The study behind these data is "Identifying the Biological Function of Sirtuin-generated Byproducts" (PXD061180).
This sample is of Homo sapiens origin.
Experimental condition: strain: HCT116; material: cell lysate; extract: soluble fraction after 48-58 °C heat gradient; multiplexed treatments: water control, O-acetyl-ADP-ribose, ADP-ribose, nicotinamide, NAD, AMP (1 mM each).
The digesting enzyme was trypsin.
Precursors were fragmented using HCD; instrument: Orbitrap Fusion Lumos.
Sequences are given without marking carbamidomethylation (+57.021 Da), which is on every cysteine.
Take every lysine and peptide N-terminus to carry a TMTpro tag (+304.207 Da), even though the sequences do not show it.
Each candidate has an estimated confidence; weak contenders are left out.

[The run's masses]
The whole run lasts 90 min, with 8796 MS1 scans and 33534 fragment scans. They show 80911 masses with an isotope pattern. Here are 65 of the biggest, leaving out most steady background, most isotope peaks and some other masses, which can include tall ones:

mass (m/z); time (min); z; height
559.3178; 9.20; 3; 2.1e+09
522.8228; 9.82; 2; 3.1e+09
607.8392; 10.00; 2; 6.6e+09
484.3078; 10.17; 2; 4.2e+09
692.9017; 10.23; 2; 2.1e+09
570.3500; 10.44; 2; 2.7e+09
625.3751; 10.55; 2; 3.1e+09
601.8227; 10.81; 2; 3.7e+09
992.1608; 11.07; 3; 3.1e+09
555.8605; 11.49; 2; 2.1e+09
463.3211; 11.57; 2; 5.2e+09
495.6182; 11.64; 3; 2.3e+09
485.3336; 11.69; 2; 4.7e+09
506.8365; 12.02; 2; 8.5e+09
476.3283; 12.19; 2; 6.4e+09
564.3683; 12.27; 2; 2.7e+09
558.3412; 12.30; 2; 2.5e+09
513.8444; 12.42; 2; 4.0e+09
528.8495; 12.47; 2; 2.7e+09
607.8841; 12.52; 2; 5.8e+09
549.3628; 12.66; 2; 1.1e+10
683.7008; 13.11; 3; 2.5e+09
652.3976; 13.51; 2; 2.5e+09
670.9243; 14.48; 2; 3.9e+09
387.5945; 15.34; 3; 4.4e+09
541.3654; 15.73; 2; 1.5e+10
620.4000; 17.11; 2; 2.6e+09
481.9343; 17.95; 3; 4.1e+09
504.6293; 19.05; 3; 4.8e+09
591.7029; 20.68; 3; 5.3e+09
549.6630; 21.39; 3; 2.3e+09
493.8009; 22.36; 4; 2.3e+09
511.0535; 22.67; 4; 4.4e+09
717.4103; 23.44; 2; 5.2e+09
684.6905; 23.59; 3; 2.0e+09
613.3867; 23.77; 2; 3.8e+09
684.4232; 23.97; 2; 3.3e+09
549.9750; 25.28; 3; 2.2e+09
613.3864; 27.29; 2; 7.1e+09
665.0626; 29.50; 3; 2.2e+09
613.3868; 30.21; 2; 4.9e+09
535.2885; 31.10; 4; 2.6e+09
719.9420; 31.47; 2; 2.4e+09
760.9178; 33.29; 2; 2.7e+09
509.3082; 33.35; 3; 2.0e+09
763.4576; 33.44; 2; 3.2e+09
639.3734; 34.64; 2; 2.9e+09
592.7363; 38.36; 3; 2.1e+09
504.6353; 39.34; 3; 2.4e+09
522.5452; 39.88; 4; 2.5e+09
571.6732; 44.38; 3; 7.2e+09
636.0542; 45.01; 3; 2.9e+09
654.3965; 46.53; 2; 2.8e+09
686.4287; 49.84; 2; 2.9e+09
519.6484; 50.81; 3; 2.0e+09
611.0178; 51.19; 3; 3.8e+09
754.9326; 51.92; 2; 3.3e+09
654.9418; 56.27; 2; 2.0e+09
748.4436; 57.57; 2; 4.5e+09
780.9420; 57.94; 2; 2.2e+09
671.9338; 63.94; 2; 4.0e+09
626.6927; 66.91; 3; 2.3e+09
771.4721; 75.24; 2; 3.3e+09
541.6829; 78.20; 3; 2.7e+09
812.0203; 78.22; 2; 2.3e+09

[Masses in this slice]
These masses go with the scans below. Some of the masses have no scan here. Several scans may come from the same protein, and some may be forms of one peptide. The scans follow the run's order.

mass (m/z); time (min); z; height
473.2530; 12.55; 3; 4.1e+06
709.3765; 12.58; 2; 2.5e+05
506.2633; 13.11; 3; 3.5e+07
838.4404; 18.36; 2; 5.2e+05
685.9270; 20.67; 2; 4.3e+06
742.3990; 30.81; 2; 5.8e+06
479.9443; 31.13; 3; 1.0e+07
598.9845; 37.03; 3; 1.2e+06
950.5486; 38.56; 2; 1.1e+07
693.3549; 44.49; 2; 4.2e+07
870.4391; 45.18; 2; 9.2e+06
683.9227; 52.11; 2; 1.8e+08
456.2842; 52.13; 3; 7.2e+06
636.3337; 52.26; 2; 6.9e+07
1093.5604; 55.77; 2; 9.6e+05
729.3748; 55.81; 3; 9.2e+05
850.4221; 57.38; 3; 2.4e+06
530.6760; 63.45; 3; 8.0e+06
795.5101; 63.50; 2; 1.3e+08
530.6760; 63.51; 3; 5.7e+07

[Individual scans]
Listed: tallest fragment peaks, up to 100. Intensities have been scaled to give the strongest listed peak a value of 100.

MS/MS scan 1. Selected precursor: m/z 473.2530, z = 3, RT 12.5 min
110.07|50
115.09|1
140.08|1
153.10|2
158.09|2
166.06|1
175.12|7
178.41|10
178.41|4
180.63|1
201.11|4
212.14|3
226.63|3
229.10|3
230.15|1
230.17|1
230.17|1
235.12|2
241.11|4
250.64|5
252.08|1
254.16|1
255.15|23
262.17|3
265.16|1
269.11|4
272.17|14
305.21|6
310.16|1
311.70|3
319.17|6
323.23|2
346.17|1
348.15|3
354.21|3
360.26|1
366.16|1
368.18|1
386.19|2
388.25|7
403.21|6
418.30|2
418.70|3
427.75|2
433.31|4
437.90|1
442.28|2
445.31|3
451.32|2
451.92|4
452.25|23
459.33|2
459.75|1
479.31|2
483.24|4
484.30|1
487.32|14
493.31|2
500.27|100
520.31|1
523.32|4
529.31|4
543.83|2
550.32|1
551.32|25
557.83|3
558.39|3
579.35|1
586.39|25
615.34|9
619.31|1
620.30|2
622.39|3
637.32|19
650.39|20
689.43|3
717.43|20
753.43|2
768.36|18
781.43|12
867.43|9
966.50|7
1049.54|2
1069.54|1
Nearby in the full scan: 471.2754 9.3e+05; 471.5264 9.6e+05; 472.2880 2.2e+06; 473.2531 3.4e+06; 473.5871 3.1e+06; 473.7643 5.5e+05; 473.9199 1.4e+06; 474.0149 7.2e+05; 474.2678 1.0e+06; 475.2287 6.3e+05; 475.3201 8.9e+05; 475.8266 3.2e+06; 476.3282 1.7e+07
Suggested sequence: M(+15.99)VVMHPMPR
Conf.: almost certain, 99%
Other possibilities: -
From: Multifunctional protein CAD (CAD, P27708)
Fragment ions: imm(H) (110.07), y1-NH3 (158.09), y1 (175.12), int(PM-CO) (201.11), int(PM) (229.10), int(HP) (235.12), int(MH-CO) (241.11), y4^2+ (250.64), y2-H2O (254.16), y2-NH3 (255.15), int(MH) (269.11), y2 (272.17), intact tag (305.21), y5^2+ (319.17), int(MHP) (366.16), int(VMH) (368.18), y3-NH3 (386.19), y3 (403.21), prec-CH4SO^3+ (451.92), b1 (452.25), b5^2+ (459.75), y4-NH3 (483.24), b2-CH4SO (487.32), y4 (500.27), a2 (523.32), b2 (551.32), b3-CH4SO (586.39), y5-NH3 (620.30), a3 (622.39), y5 (637.32), b3 (650.39), b4-CH4SO (717.43), a4 (753.43), y6 (768.36), b4 (781.43), y7 (867.43), y8 (966.50)

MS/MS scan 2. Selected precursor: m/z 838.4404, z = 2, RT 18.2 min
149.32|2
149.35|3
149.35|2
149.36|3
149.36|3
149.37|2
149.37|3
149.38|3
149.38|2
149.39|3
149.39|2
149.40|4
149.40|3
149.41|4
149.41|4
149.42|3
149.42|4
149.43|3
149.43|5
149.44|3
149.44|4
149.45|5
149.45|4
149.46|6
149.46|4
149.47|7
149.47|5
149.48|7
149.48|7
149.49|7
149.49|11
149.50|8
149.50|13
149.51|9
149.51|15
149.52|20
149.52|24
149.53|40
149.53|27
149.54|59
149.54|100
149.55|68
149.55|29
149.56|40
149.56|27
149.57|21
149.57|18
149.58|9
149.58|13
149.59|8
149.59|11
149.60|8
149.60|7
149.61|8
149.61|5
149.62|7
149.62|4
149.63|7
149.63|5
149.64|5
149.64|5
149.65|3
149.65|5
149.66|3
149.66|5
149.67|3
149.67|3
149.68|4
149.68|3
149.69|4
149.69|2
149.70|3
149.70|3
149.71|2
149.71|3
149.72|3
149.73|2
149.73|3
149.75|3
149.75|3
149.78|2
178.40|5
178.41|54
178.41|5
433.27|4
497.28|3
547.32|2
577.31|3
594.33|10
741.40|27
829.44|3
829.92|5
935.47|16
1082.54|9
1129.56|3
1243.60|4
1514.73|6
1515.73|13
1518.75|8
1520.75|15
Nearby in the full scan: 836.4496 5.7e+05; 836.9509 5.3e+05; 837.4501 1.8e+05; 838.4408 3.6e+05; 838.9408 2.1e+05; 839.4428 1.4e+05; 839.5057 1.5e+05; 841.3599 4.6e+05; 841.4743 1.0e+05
Suggested sequence: QNSVSDFPPPAGR
Conf.: highly likely, 90%
Other possibilities: -
From: Rab3 GTPase-activating protein catalytic subunit (RAB3GAP1, Q15042)
Fragment ions: b1 (433.27), y5 (497.28), b2 (547.32), y6-NH3 (577.31), y6 (594.33), y7 (741.40), prec-H2O^2+ (829.44), prec-NH3^2+ (829.92), b6 (935.47), b7 (1082.54), y11 (1129.56), y12 (1243.60)

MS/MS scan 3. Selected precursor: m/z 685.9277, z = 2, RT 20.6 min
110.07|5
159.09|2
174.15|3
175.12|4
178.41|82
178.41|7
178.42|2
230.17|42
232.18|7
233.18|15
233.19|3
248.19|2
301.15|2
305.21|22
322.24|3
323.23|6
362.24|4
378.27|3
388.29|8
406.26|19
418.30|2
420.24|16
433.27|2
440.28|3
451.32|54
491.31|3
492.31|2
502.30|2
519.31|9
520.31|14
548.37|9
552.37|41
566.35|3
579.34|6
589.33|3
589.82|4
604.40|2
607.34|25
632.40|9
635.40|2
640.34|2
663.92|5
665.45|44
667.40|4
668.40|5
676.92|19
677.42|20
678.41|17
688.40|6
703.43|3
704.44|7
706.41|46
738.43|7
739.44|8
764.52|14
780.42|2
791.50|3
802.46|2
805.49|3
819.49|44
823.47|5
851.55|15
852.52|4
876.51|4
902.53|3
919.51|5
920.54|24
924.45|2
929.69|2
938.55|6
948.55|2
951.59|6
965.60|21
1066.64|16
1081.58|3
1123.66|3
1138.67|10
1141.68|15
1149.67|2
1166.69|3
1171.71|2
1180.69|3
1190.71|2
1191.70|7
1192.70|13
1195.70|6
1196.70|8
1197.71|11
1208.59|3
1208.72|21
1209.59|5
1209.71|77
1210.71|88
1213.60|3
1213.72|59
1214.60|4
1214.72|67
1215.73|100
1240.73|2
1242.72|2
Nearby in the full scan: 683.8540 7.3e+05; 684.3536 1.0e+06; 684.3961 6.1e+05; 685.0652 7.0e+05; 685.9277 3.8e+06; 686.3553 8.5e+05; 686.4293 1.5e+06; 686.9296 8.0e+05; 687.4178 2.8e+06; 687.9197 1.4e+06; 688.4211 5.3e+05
Suggested sequence: TNSVLTK
Conf.: almost certain, 99%
Other possibilities: -
From: Nucleosome assembly protein 1-like 4 (NAP1L4, Q99733)
Fragment ions: int(NSV) (301.15), intact tag (305.21), a1 (378.27), b1 (406.26), y1 (451.32), a2 (492.31), b2-H2O (502.30), b2 (520.31), y2 (552.37), a3 (579.34), b3-H2O (589.33), b3 (607.34), y3 (665.45), prec-H2O^2+ (676.92), prec-NH3^2+ (677.42), a4 (678.41), b4-H2O (688.40), b4 (706.41), y4 (764.52), a5 (791.50), b5-NH3 (802.46), b5 (819.49), y5 (851.55), b6-H2O (902.53), b6 (920.54), y6 (965.60)

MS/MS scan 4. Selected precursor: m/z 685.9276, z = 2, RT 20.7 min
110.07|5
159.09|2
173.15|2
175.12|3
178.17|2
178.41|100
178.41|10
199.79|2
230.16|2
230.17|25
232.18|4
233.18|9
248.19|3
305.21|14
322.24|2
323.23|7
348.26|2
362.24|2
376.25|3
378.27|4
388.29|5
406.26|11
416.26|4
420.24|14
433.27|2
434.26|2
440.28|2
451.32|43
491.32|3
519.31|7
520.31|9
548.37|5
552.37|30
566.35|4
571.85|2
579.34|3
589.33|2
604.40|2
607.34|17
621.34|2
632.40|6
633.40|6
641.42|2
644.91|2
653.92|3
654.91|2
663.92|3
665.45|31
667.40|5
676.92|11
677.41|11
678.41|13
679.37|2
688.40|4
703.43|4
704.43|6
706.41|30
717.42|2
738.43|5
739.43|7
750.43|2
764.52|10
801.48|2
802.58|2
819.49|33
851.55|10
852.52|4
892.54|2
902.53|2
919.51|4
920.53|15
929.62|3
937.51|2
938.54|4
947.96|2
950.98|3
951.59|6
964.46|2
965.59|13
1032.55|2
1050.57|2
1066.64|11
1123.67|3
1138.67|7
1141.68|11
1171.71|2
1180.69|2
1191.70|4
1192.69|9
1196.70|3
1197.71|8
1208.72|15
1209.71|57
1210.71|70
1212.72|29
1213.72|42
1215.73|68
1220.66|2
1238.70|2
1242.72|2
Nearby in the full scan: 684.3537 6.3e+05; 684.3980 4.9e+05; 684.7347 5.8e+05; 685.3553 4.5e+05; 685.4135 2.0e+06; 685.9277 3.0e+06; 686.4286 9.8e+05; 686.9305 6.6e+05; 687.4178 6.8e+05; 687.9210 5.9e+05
The same precursor as scan 3 and at about the same time. The peaks in common include that scan's b5, b6, y1, y2, y3, y4, y5 and y6.
Suggested sequence: TNSVLTK
Conf.: almost certain, 99%
Other possibilities: -
From: Nucleosome assembly protein 1-like 4 (NAP1L4, Q99733)
Fragment ions: intact tag (305.21), a1 (378.27), b1 (406.26), y1 (451.32), b2 (520.31), y2 (552.37), a3 (579.34), b3-H2O (589.33), b3 (607.34), y3 (665.45), prec-H2O^2+ (676.92), prec-NH3^2+ (677.41), a4 (678.41), b4-H2O (688.40), b4 (706.41), y4 (764.52), b5-H2O (801.48), b5 (819.49), y5 (851.55), a6 (892.54), b6-H2O (902.53), b6 (920.53), y6 (965.59)

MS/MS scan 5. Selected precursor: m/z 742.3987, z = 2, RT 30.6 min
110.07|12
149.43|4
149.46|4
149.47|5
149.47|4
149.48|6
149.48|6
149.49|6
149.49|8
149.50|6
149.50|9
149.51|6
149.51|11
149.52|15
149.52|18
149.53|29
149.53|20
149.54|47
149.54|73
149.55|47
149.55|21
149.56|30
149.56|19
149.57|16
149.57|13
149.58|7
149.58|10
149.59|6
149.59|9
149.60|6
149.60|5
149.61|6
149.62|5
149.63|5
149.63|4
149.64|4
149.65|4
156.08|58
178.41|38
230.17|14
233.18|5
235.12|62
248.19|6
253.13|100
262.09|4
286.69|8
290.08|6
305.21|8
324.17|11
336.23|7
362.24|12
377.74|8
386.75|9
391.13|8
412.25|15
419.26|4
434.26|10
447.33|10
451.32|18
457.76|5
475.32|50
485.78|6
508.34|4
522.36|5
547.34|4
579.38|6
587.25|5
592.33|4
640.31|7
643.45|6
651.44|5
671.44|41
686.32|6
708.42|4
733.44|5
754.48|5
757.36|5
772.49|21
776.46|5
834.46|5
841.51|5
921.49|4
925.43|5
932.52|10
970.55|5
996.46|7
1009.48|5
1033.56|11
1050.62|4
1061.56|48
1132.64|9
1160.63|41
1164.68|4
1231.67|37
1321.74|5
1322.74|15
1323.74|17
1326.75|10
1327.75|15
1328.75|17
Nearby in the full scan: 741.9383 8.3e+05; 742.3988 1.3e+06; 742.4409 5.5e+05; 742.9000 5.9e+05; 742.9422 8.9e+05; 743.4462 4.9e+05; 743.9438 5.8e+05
Suggested sequence: GLPVTCEVAPH
Conf.: almost certain, 99%
Other possibilities: -
From: Multifunctional protein CAD (CAD, P27708)
Fragment ions: imm(H) (110.07), y1 (156.08), y2-H2O (235.12), y2 (253.13), intact tag (305.21), y3 (324.17), b1 (362.24), int(TCE) (391.13), a2 (447.33), b2 (475.32), int(PVTCE) (587.25), a4 (643.45), b4 (671.44), int(PVTCEV) (686.32), b5-H2O (754.48), b5 (772.49), b6 (932.52), y9 (1009.48), a7 (1033.56), b7 (1061.56), a8 (1132.64), b8 (1160.63), b9 (1231.67)

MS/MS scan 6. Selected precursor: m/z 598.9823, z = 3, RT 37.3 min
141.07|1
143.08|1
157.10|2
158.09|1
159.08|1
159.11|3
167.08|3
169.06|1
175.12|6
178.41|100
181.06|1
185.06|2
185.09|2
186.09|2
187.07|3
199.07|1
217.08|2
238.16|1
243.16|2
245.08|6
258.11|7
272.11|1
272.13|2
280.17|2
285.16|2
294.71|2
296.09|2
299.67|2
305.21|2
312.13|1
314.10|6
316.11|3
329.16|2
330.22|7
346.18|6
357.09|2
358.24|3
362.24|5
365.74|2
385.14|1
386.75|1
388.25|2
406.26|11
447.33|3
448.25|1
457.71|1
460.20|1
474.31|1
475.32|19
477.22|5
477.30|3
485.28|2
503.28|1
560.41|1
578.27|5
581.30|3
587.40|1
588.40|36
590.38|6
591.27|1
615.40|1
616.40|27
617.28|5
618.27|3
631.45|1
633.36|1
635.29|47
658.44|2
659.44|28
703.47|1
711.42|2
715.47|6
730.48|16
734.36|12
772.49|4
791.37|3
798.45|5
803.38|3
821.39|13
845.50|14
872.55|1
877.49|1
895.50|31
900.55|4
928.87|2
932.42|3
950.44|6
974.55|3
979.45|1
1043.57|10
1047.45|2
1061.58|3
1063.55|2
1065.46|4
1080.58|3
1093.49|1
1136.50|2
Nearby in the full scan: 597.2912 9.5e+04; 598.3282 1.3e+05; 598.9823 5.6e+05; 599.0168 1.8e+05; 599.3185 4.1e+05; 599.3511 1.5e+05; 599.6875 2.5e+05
Suggested sequence: GILAADESVGTMGNR
Conf.: almost certain, 99%
Other possibilities: -
From: Fructose-bisphosphate aldolase B (ALDOB, P05062)
Fragment ions: int(GT-H2O) (141.07), int(AA) (143.08), int(VG) (157.10), y1-NH3 (158.09), int(GT) (159.08), y1 (175.12), int(AD) (187.07), int(ES-H2O) (199.07), int(ES) (217.08), int(DE) (245.08), int(AAD) (258.11), y2-NH3 (272.13), intact tag (305.21), int(ADE) (316.11), y3-NH3 (329.16), y3 (346.18), b1 (362.24), a2 (447.33), y4-NH3 (460.20), b2 (475.32), y4 (477.22), a3 (560.41), y5 (578.27), b3 (588.40), y6-H2O (617.28), y6-NH3 (618.27), a4 (631.45), y6 (635.29), b4 (659.44), b5 (730.48), y7 (734.36), y8-H2O (803.38), y8 (821.39), b6 (845.50), y9-H2O (932.42), y9 (950.44), b7 (974.55), b8-H2O (1043.57), y10-H2O (1047.45), b8 (1061.58), y10 (1065.46), y11 (1136.50)

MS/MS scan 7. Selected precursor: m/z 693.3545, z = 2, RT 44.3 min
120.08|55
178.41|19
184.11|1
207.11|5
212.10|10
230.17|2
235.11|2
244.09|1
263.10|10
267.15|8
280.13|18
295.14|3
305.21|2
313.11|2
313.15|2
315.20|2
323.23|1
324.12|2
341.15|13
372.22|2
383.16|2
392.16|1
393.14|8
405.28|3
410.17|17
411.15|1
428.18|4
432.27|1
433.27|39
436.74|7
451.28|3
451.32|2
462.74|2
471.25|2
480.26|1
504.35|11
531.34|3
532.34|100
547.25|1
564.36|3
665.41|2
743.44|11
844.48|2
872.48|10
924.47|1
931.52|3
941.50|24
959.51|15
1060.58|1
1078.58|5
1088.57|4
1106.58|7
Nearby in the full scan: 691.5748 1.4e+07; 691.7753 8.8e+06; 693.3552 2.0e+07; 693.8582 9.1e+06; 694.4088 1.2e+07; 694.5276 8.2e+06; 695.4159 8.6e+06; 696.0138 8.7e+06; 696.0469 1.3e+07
Suggested sequence: QVPNESFFN
Conf.: almost certain, 99%
Other possibilities: -
From: Nucleosome assembly protein 1-like 4 (NAP1L4, Q99733)
Fragment ions: imm(F) (120.08), int(PN-CO) (184.11), int(SF-CO) (207.11), int(PN) (212.10), int(SF) (235.11), int(NE) (244.09), y2-NH3 (263.10), int(FF-CO) (267.15), y2 (280.13), int(FF) (295.14), intact tag (305.21), int(PNE) (341.15), a1 (405.28), y3-NH3 (410.17), int(PNES) (428.18), b1 (433.27), a2 (504.35), b2 (532.34), b4 (743.44), a5 (844.48), b5 (872.48), a6 (931.52), b6-H2O (941.50), b6 (959.51), a7 (1078.58), b7-H2O (1088.57), b7 (1106.58)

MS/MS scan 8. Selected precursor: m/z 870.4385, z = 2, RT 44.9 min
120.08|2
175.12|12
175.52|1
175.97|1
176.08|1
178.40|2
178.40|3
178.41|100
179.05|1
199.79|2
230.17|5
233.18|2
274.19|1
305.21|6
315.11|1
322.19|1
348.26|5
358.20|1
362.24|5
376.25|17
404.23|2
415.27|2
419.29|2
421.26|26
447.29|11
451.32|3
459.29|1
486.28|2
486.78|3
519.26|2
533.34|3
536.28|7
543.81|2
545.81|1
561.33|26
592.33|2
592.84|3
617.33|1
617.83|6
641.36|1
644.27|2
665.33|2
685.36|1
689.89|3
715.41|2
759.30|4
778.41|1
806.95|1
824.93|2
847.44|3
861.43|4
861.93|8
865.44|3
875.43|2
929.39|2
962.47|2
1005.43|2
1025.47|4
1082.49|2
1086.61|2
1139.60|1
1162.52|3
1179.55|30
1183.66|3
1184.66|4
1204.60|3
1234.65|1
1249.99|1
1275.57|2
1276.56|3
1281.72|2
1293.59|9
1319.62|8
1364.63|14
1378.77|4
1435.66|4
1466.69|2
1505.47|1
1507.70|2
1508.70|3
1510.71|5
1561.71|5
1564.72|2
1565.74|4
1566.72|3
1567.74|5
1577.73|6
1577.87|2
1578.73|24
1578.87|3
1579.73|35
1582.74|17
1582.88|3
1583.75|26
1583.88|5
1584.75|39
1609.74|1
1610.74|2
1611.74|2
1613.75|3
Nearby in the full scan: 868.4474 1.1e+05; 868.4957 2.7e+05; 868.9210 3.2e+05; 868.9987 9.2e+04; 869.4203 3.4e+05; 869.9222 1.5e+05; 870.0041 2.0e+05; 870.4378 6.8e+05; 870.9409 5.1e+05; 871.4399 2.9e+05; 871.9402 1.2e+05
Suggested sequence: AANPGCSLEDFVR
Conf.: almost certain, 99%
Other possibilities: -
From: Rab3 GTPase-activating protein catalytic subunit (RAB3GAP1, Q15042)
Fragment ions: imm(F) (120.08), y1 (175.12), y2 (274.19), intact tag (305.21), int(PGC) (315.11), a1 (348.26), b1 (376.25), y3-NH3 (404.23), a2 (419.29), y3 (421.26), b2 (447.29), y4-NH3 (519.26), a3 (533.34), y4 (536.28), b3 (561.33), b4-NH3 (641.36), int(PGCSLE) (644.27), y5 (665.33), b5 (715.41), y6 (778.41), a6 (847.44), prec-H2O^2+ (861.43), prec-NH3^2+ (861.93), y7 (865.44), b6 (875.43), b7 (962.47), y8 (1025.47), y9 (1082.49), y10-NH3 (1162.52), y10 (1179.55), b9 (1204.60), y11-H2O (1275.57), y11-NH3 (1276.56), y11 (1293.59), b10 (1319.62), y12 (1364.63), b11 (1466.69)

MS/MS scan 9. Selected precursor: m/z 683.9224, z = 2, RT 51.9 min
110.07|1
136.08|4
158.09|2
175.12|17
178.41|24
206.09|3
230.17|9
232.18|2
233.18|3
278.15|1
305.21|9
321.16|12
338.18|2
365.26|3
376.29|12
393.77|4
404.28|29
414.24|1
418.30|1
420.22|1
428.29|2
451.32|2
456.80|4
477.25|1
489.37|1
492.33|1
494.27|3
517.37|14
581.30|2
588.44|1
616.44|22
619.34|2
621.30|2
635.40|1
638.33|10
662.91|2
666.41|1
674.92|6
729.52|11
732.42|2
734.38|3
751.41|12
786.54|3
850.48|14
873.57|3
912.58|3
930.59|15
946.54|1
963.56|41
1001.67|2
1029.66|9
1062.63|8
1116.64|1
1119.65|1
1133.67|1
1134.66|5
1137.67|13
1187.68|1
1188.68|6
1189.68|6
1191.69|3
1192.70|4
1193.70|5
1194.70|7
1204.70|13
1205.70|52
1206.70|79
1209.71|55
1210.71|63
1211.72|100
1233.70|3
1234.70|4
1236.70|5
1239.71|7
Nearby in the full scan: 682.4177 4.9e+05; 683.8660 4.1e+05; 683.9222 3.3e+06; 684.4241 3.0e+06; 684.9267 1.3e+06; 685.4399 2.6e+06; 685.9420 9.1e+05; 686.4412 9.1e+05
Suggested sequence: VLVLGSGVYR
Conf.: almost certain, 99%
Other possibilities: -
From: Multifunctional protein CAD (CAD, P27708)
Fragment ions: imm(Y) (136.08), y1-NH3 (158.09), y1 (175.12), intact tag (305.21), y2-NH3 (321.16), y2 (338.18), a1 (376.29), b1 (404.28), y3-NH3 (420.22), y4-NH3 (477.25), a2 (489.37), y4 (494.27), b2 (517.37), y5 (581.30), a3 (588.44), b3 (616.44), y6-NH3 (621.30), y6 (638.33), prec-H2O^2+ (674.92), b4 (729.52), y7-NH3 (734.38), y7 (751.41), b5 (786.54), y8 (850.48), b6 (873.57), b7-H2O (912.58), b7 (930.59), y9-NH3 (946.54), y9 (963.56), a8 (1001.67), b8 (1029.66)

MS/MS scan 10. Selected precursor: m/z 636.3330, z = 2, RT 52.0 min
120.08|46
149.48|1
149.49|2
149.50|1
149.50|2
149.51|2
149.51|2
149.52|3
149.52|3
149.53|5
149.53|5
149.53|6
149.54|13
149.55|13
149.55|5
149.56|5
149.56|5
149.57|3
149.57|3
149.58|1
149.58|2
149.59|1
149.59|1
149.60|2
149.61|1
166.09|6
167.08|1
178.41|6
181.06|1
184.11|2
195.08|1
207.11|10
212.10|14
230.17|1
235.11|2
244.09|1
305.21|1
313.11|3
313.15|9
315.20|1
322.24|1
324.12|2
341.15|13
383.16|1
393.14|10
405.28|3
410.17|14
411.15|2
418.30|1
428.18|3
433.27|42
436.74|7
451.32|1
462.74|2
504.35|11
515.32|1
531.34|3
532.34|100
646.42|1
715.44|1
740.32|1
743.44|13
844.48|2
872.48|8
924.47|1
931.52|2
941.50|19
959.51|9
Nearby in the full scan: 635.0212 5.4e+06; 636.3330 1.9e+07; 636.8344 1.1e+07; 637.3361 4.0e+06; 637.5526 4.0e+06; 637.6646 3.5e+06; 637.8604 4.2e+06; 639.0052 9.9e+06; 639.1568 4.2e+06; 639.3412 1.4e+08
Against scan 7, the neutral mass is about 114.04 Da lighter. Shared peaks include scan 7's b1, b2, b4, b5 and b6. Moved by the same mass: that scan's y2 to 166.09 (y1 here).
Suggested sequence: QVPNESFF
Conf.: almost certain, 99%
Other possibilities: -
From: Nucleosome assembly protein 1-like 4 (NAP1L4, Q99733)
Fragment ions: imm(F) (120.08), y1 (166.09), int(PN-CO) (184.11), int(SF-CO) (207.11), int(PN) (212.10), int(SF) (235.11), int(NE) (244.09), intact tag (305.21), y2 (313.15), int(PNE) (341.15), a1 (405.28), int(PNES) (428.18), b1 (433.27), a2 (504.35), b2-NH3 (515.32), b2 (532.34), a4 (715.44), y6 (740.32), b4 (743.44), a5 (844.48), b5 (872.48), a6 (931.52), b6-H2O (941.50), b6 (959.51)

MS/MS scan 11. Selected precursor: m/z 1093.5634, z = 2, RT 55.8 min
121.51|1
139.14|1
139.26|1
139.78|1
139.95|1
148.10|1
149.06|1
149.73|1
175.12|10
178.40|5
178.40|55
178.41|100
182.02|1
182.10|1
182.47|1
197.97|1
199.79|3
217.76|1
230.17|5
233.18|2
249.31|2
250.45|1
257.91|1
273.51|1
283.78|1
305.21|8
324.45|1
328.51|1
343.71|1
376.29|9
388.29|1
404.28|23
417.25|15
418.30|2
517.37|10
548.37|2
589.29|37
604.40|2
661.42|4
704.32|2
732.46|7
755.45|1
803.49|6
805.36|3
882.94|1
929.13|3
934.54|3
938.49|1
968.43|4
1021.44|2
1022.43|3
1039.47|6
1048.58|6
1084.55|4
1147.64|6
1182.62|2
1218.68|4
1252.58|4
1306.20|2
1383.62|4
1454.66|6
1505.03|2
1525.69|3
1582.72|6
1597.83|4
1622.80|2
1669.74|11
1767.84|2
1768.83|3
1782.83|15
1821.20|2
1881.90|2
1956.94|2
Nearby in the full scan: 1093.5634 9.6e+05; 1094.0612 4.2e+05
Suggested sequence: VLSGAAMNVAYTDGDLER
Conf.: almost certain, 99%
Other possibilities: -
From: Multifunctional protein CAD (CAD, P27708)
Fragment ions: y1 (175.12), intact tag (305.21), a1 (376.29), b1 (404.28), y3 (417.25), b2 (517.37), y5 (589.29), b3 (604.40), b4 (661.42), y6 (704.32), b5 (732.46), b6 (803.49), y7 (805.36), b7 (934.54), y8 (968.43), y9-NH3 (1022.43), y9 (1039.47), b8 (1048.58), prec-H2O^2+ (1084.55), b9 (1147.64), b10 (1218.68), y11 (1252.58), y12 (1383.62), y13 (1454.66), y14 (1525.69), y15 (1582.72), b13 (1597.83), y16 (1669.74), y17 (1782.83)

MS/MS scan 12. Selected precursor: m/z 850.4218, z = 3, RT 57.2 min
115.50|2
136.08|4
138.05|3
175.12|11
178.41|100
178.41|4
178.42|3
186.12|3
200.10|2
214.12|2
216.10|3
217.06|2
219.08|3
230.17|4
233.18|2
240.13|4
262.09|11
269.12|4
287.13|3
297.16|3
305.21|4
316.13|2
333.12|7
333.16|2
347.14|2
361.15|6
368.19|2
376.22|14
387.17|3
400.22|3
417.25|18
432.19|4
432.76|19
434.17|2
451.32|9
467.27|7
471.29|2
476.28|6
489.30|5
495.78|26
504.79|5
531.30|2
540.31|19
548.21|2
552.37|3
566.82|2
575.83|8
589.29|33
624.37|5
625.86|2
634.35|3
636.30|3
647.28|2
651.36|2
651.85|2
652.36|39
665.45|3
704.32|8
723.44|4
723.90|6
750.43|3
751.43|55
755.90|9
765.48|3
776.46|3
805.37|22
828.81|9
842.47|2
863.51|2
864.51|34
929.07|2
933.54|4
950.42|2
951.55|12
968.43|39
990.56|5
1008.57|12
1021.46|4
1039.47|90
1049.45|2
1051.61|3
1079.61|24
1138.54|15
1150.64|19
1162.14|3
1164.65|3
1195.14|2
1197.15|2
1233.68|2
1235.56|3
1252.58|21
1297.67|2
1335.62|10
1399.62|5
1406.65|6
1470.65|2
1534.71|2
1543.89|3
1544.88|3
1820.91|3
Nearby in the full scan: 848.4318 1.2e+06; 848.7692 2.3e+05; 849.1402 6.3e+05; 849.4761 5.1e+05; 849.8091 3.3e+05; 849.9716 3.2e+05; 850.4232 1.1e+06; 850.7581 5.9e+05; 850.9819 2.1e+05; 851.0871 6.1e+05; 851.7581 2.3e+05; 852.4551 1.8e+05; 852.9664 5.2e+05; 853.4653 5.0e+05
Relative to scan 11, the neutral mass is about 363.13 Da heavier. The peaks in common include that scan's y1, y3, y5, y6, y7, y8, y9 and y11. Moved by the same mass: scan 11's b7 to 1297.67 (b10 here).
Suggested sequence: PSYVLSGAAM(+15.99)NVAYTDGDLER
Conf.: almost certain, 99%
Other possibilities: -
From: Multifunctional protein CAD (CAD, P27708)
Fragment ions: imm(Y) (136.08), y1 (175.12), int(NV-CO) (186.12), int(GAA) (200.10), int(NV) (214.12), int(SGA) (216.10), int(AM(+15.99)) (219.08), int(M(+15.99)N) (262.09), y2-NH3 (287.13), intact tag (305.21), int(AM(+15.99)N) (333.12), int(GAAM(+15.99)) (347.14), int(M(+15.99)NV) (361.15), y3-NH3 (400.22), y3 (417.25), int(AM(+15.99)NV) (432.19), b2-H2O (471.29), b2 (489.30), y5 (589.29), a3 (624.37), b3-H2O (634.35), b3 (652.36), y6 (704.32), a4 (723.44), b4 (751.43), y7 (805.37), b5 (864.51), b6-H2O (933.54), y8-H2O (950.42), b6 (951.55), y8 (968.43), b7-H2O (990.56), b7 (1008.57), y9-H2O (1021.46), y9 (1039.47), a8 (1051.61), b8 (1079.61), y10 (1138.54), b9 (1150.64), b10-CH4SO (1233.68), y11-NH3 (1235.56), y11 (1252.58), b10 (1297.67), y12-CH4SO (1335.62), y12 (1399.62), y13-CH4SO (1406.65), y13 (1470.65), y15-CH4SO (1534.71)

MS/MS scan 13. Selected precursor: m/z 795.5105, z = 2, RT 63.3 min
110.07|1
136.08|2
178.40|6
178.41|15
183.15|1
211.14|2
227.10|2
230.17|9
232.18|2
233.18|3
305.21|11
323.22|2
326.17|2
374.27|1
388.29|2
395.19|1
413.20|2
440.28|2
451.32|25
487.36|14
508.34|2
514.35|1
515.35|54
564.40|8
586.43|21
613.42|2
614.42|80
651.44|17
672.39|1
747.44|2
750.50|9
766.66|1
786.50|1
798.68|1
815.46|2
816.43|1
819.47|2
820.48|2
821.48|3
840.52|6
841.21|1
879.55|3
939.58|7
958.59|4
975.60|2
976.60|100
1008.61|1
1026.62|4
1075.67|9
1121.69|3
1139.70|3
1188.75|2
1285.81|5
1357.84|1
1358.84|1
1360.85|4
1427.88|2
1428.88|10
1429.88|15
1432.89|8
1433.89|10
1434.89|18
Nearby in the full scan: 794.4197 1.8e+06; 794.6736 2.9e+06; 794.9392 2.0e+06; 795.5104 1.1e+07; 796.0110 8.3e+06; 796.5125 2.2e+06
Suggested sequence: PLVPEVSIK
Conf.: almost certain, 99%
Other possibilities: -
From: Multifunctional protein CAD (CAD, P27708)
Fragment ions: int(PE) (227.10), intact tag (305.21), int(VPE) (326.17), a1 (374.27), int(PEVS) (413.20), y1 (451.32), a2 (487.36), b2 (515.35), y2 (564.40), a3 (586.43), b3 (614.42), y3 (651.44), y4 (750.50), prec-H2O^2+ (786.50), b5 (840.52), y5 (879.55), b6 (939.58), y6-H2O (958.59), y6 (976.60), b7-H2O (1008.61), b7 (1026.62), y7 (1075.67), b8-H2O (1121.69), b8 (1139.70), y8 (1188.75)

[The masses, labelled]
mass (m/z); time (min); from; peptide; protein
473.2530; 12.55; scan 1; M(+15.99)VVMHPMPR; CAD
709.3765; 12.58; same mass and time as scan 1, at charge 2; M(+15.99)VVMHPMPR; CAD
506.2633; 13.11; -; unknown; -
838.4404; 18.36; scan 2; QNSVSDFPPPAGR; RAB3GAP1
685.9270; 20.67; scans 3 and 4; TNSVLTK; NAP1L4
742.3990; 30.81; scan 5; GLPVTCEVAPH; CAD
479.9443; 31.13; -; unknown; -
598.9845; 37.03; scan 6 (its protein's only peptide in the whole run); GILAADESVGTMGNR; ALDOB (rests on one peptide)
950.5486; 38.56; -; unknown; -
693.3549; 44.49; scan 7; QVPNESFFN; NAP1L4
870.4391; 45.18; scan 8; AANPGCSLEDFVR; RAB3GAP1
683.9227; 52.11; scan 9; VLVLGSGVYR; CAD
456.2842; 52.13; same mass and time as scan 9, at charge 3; VLVLGSGVYR; CAD
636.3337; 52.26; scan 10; QVPNESFF; NAP1L4
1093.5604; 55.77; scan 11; VLSGAAMNVAYTDGDLER; CAD
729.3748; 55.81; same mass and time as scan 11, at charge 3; VLSGAAMNVAYTDGDLER; CAD
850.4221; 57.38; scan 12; PSYVLSGAAM(+15.99)NVAYTDGDLER; CAD
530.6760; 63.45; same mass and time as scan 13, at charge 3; PLVPEVSIK; CAD
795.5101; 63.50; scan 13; PLVPEVSIK; CAD
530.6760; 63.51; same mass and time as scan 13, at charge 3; PLVPEVSIK; CAD

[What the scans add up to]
- Scans 1, 5, 9, 11, 12 and 13: 6 peptides of Multifunctional protein CAD (CAD, P27708). These scans cover residues 157-165, 935-944, 1089-1109, 1631-1641 and 2179-2187 of its 2225 residues.
- Scans 2 and 8: 2 peptides of Rab3 GTPase-activating protein catalytic subunit (RAB3GAP1, Q15042). These scans cover residues 688-700 and 925-937 of its 981 residues.
- Scans 3, 4, 7 and 10: 3 peptides of Nucleosome assembly protein 1-like 4 (NAP1L4, Q99733). These scans cover residues 217-223 and 283-291 of its 375 residues.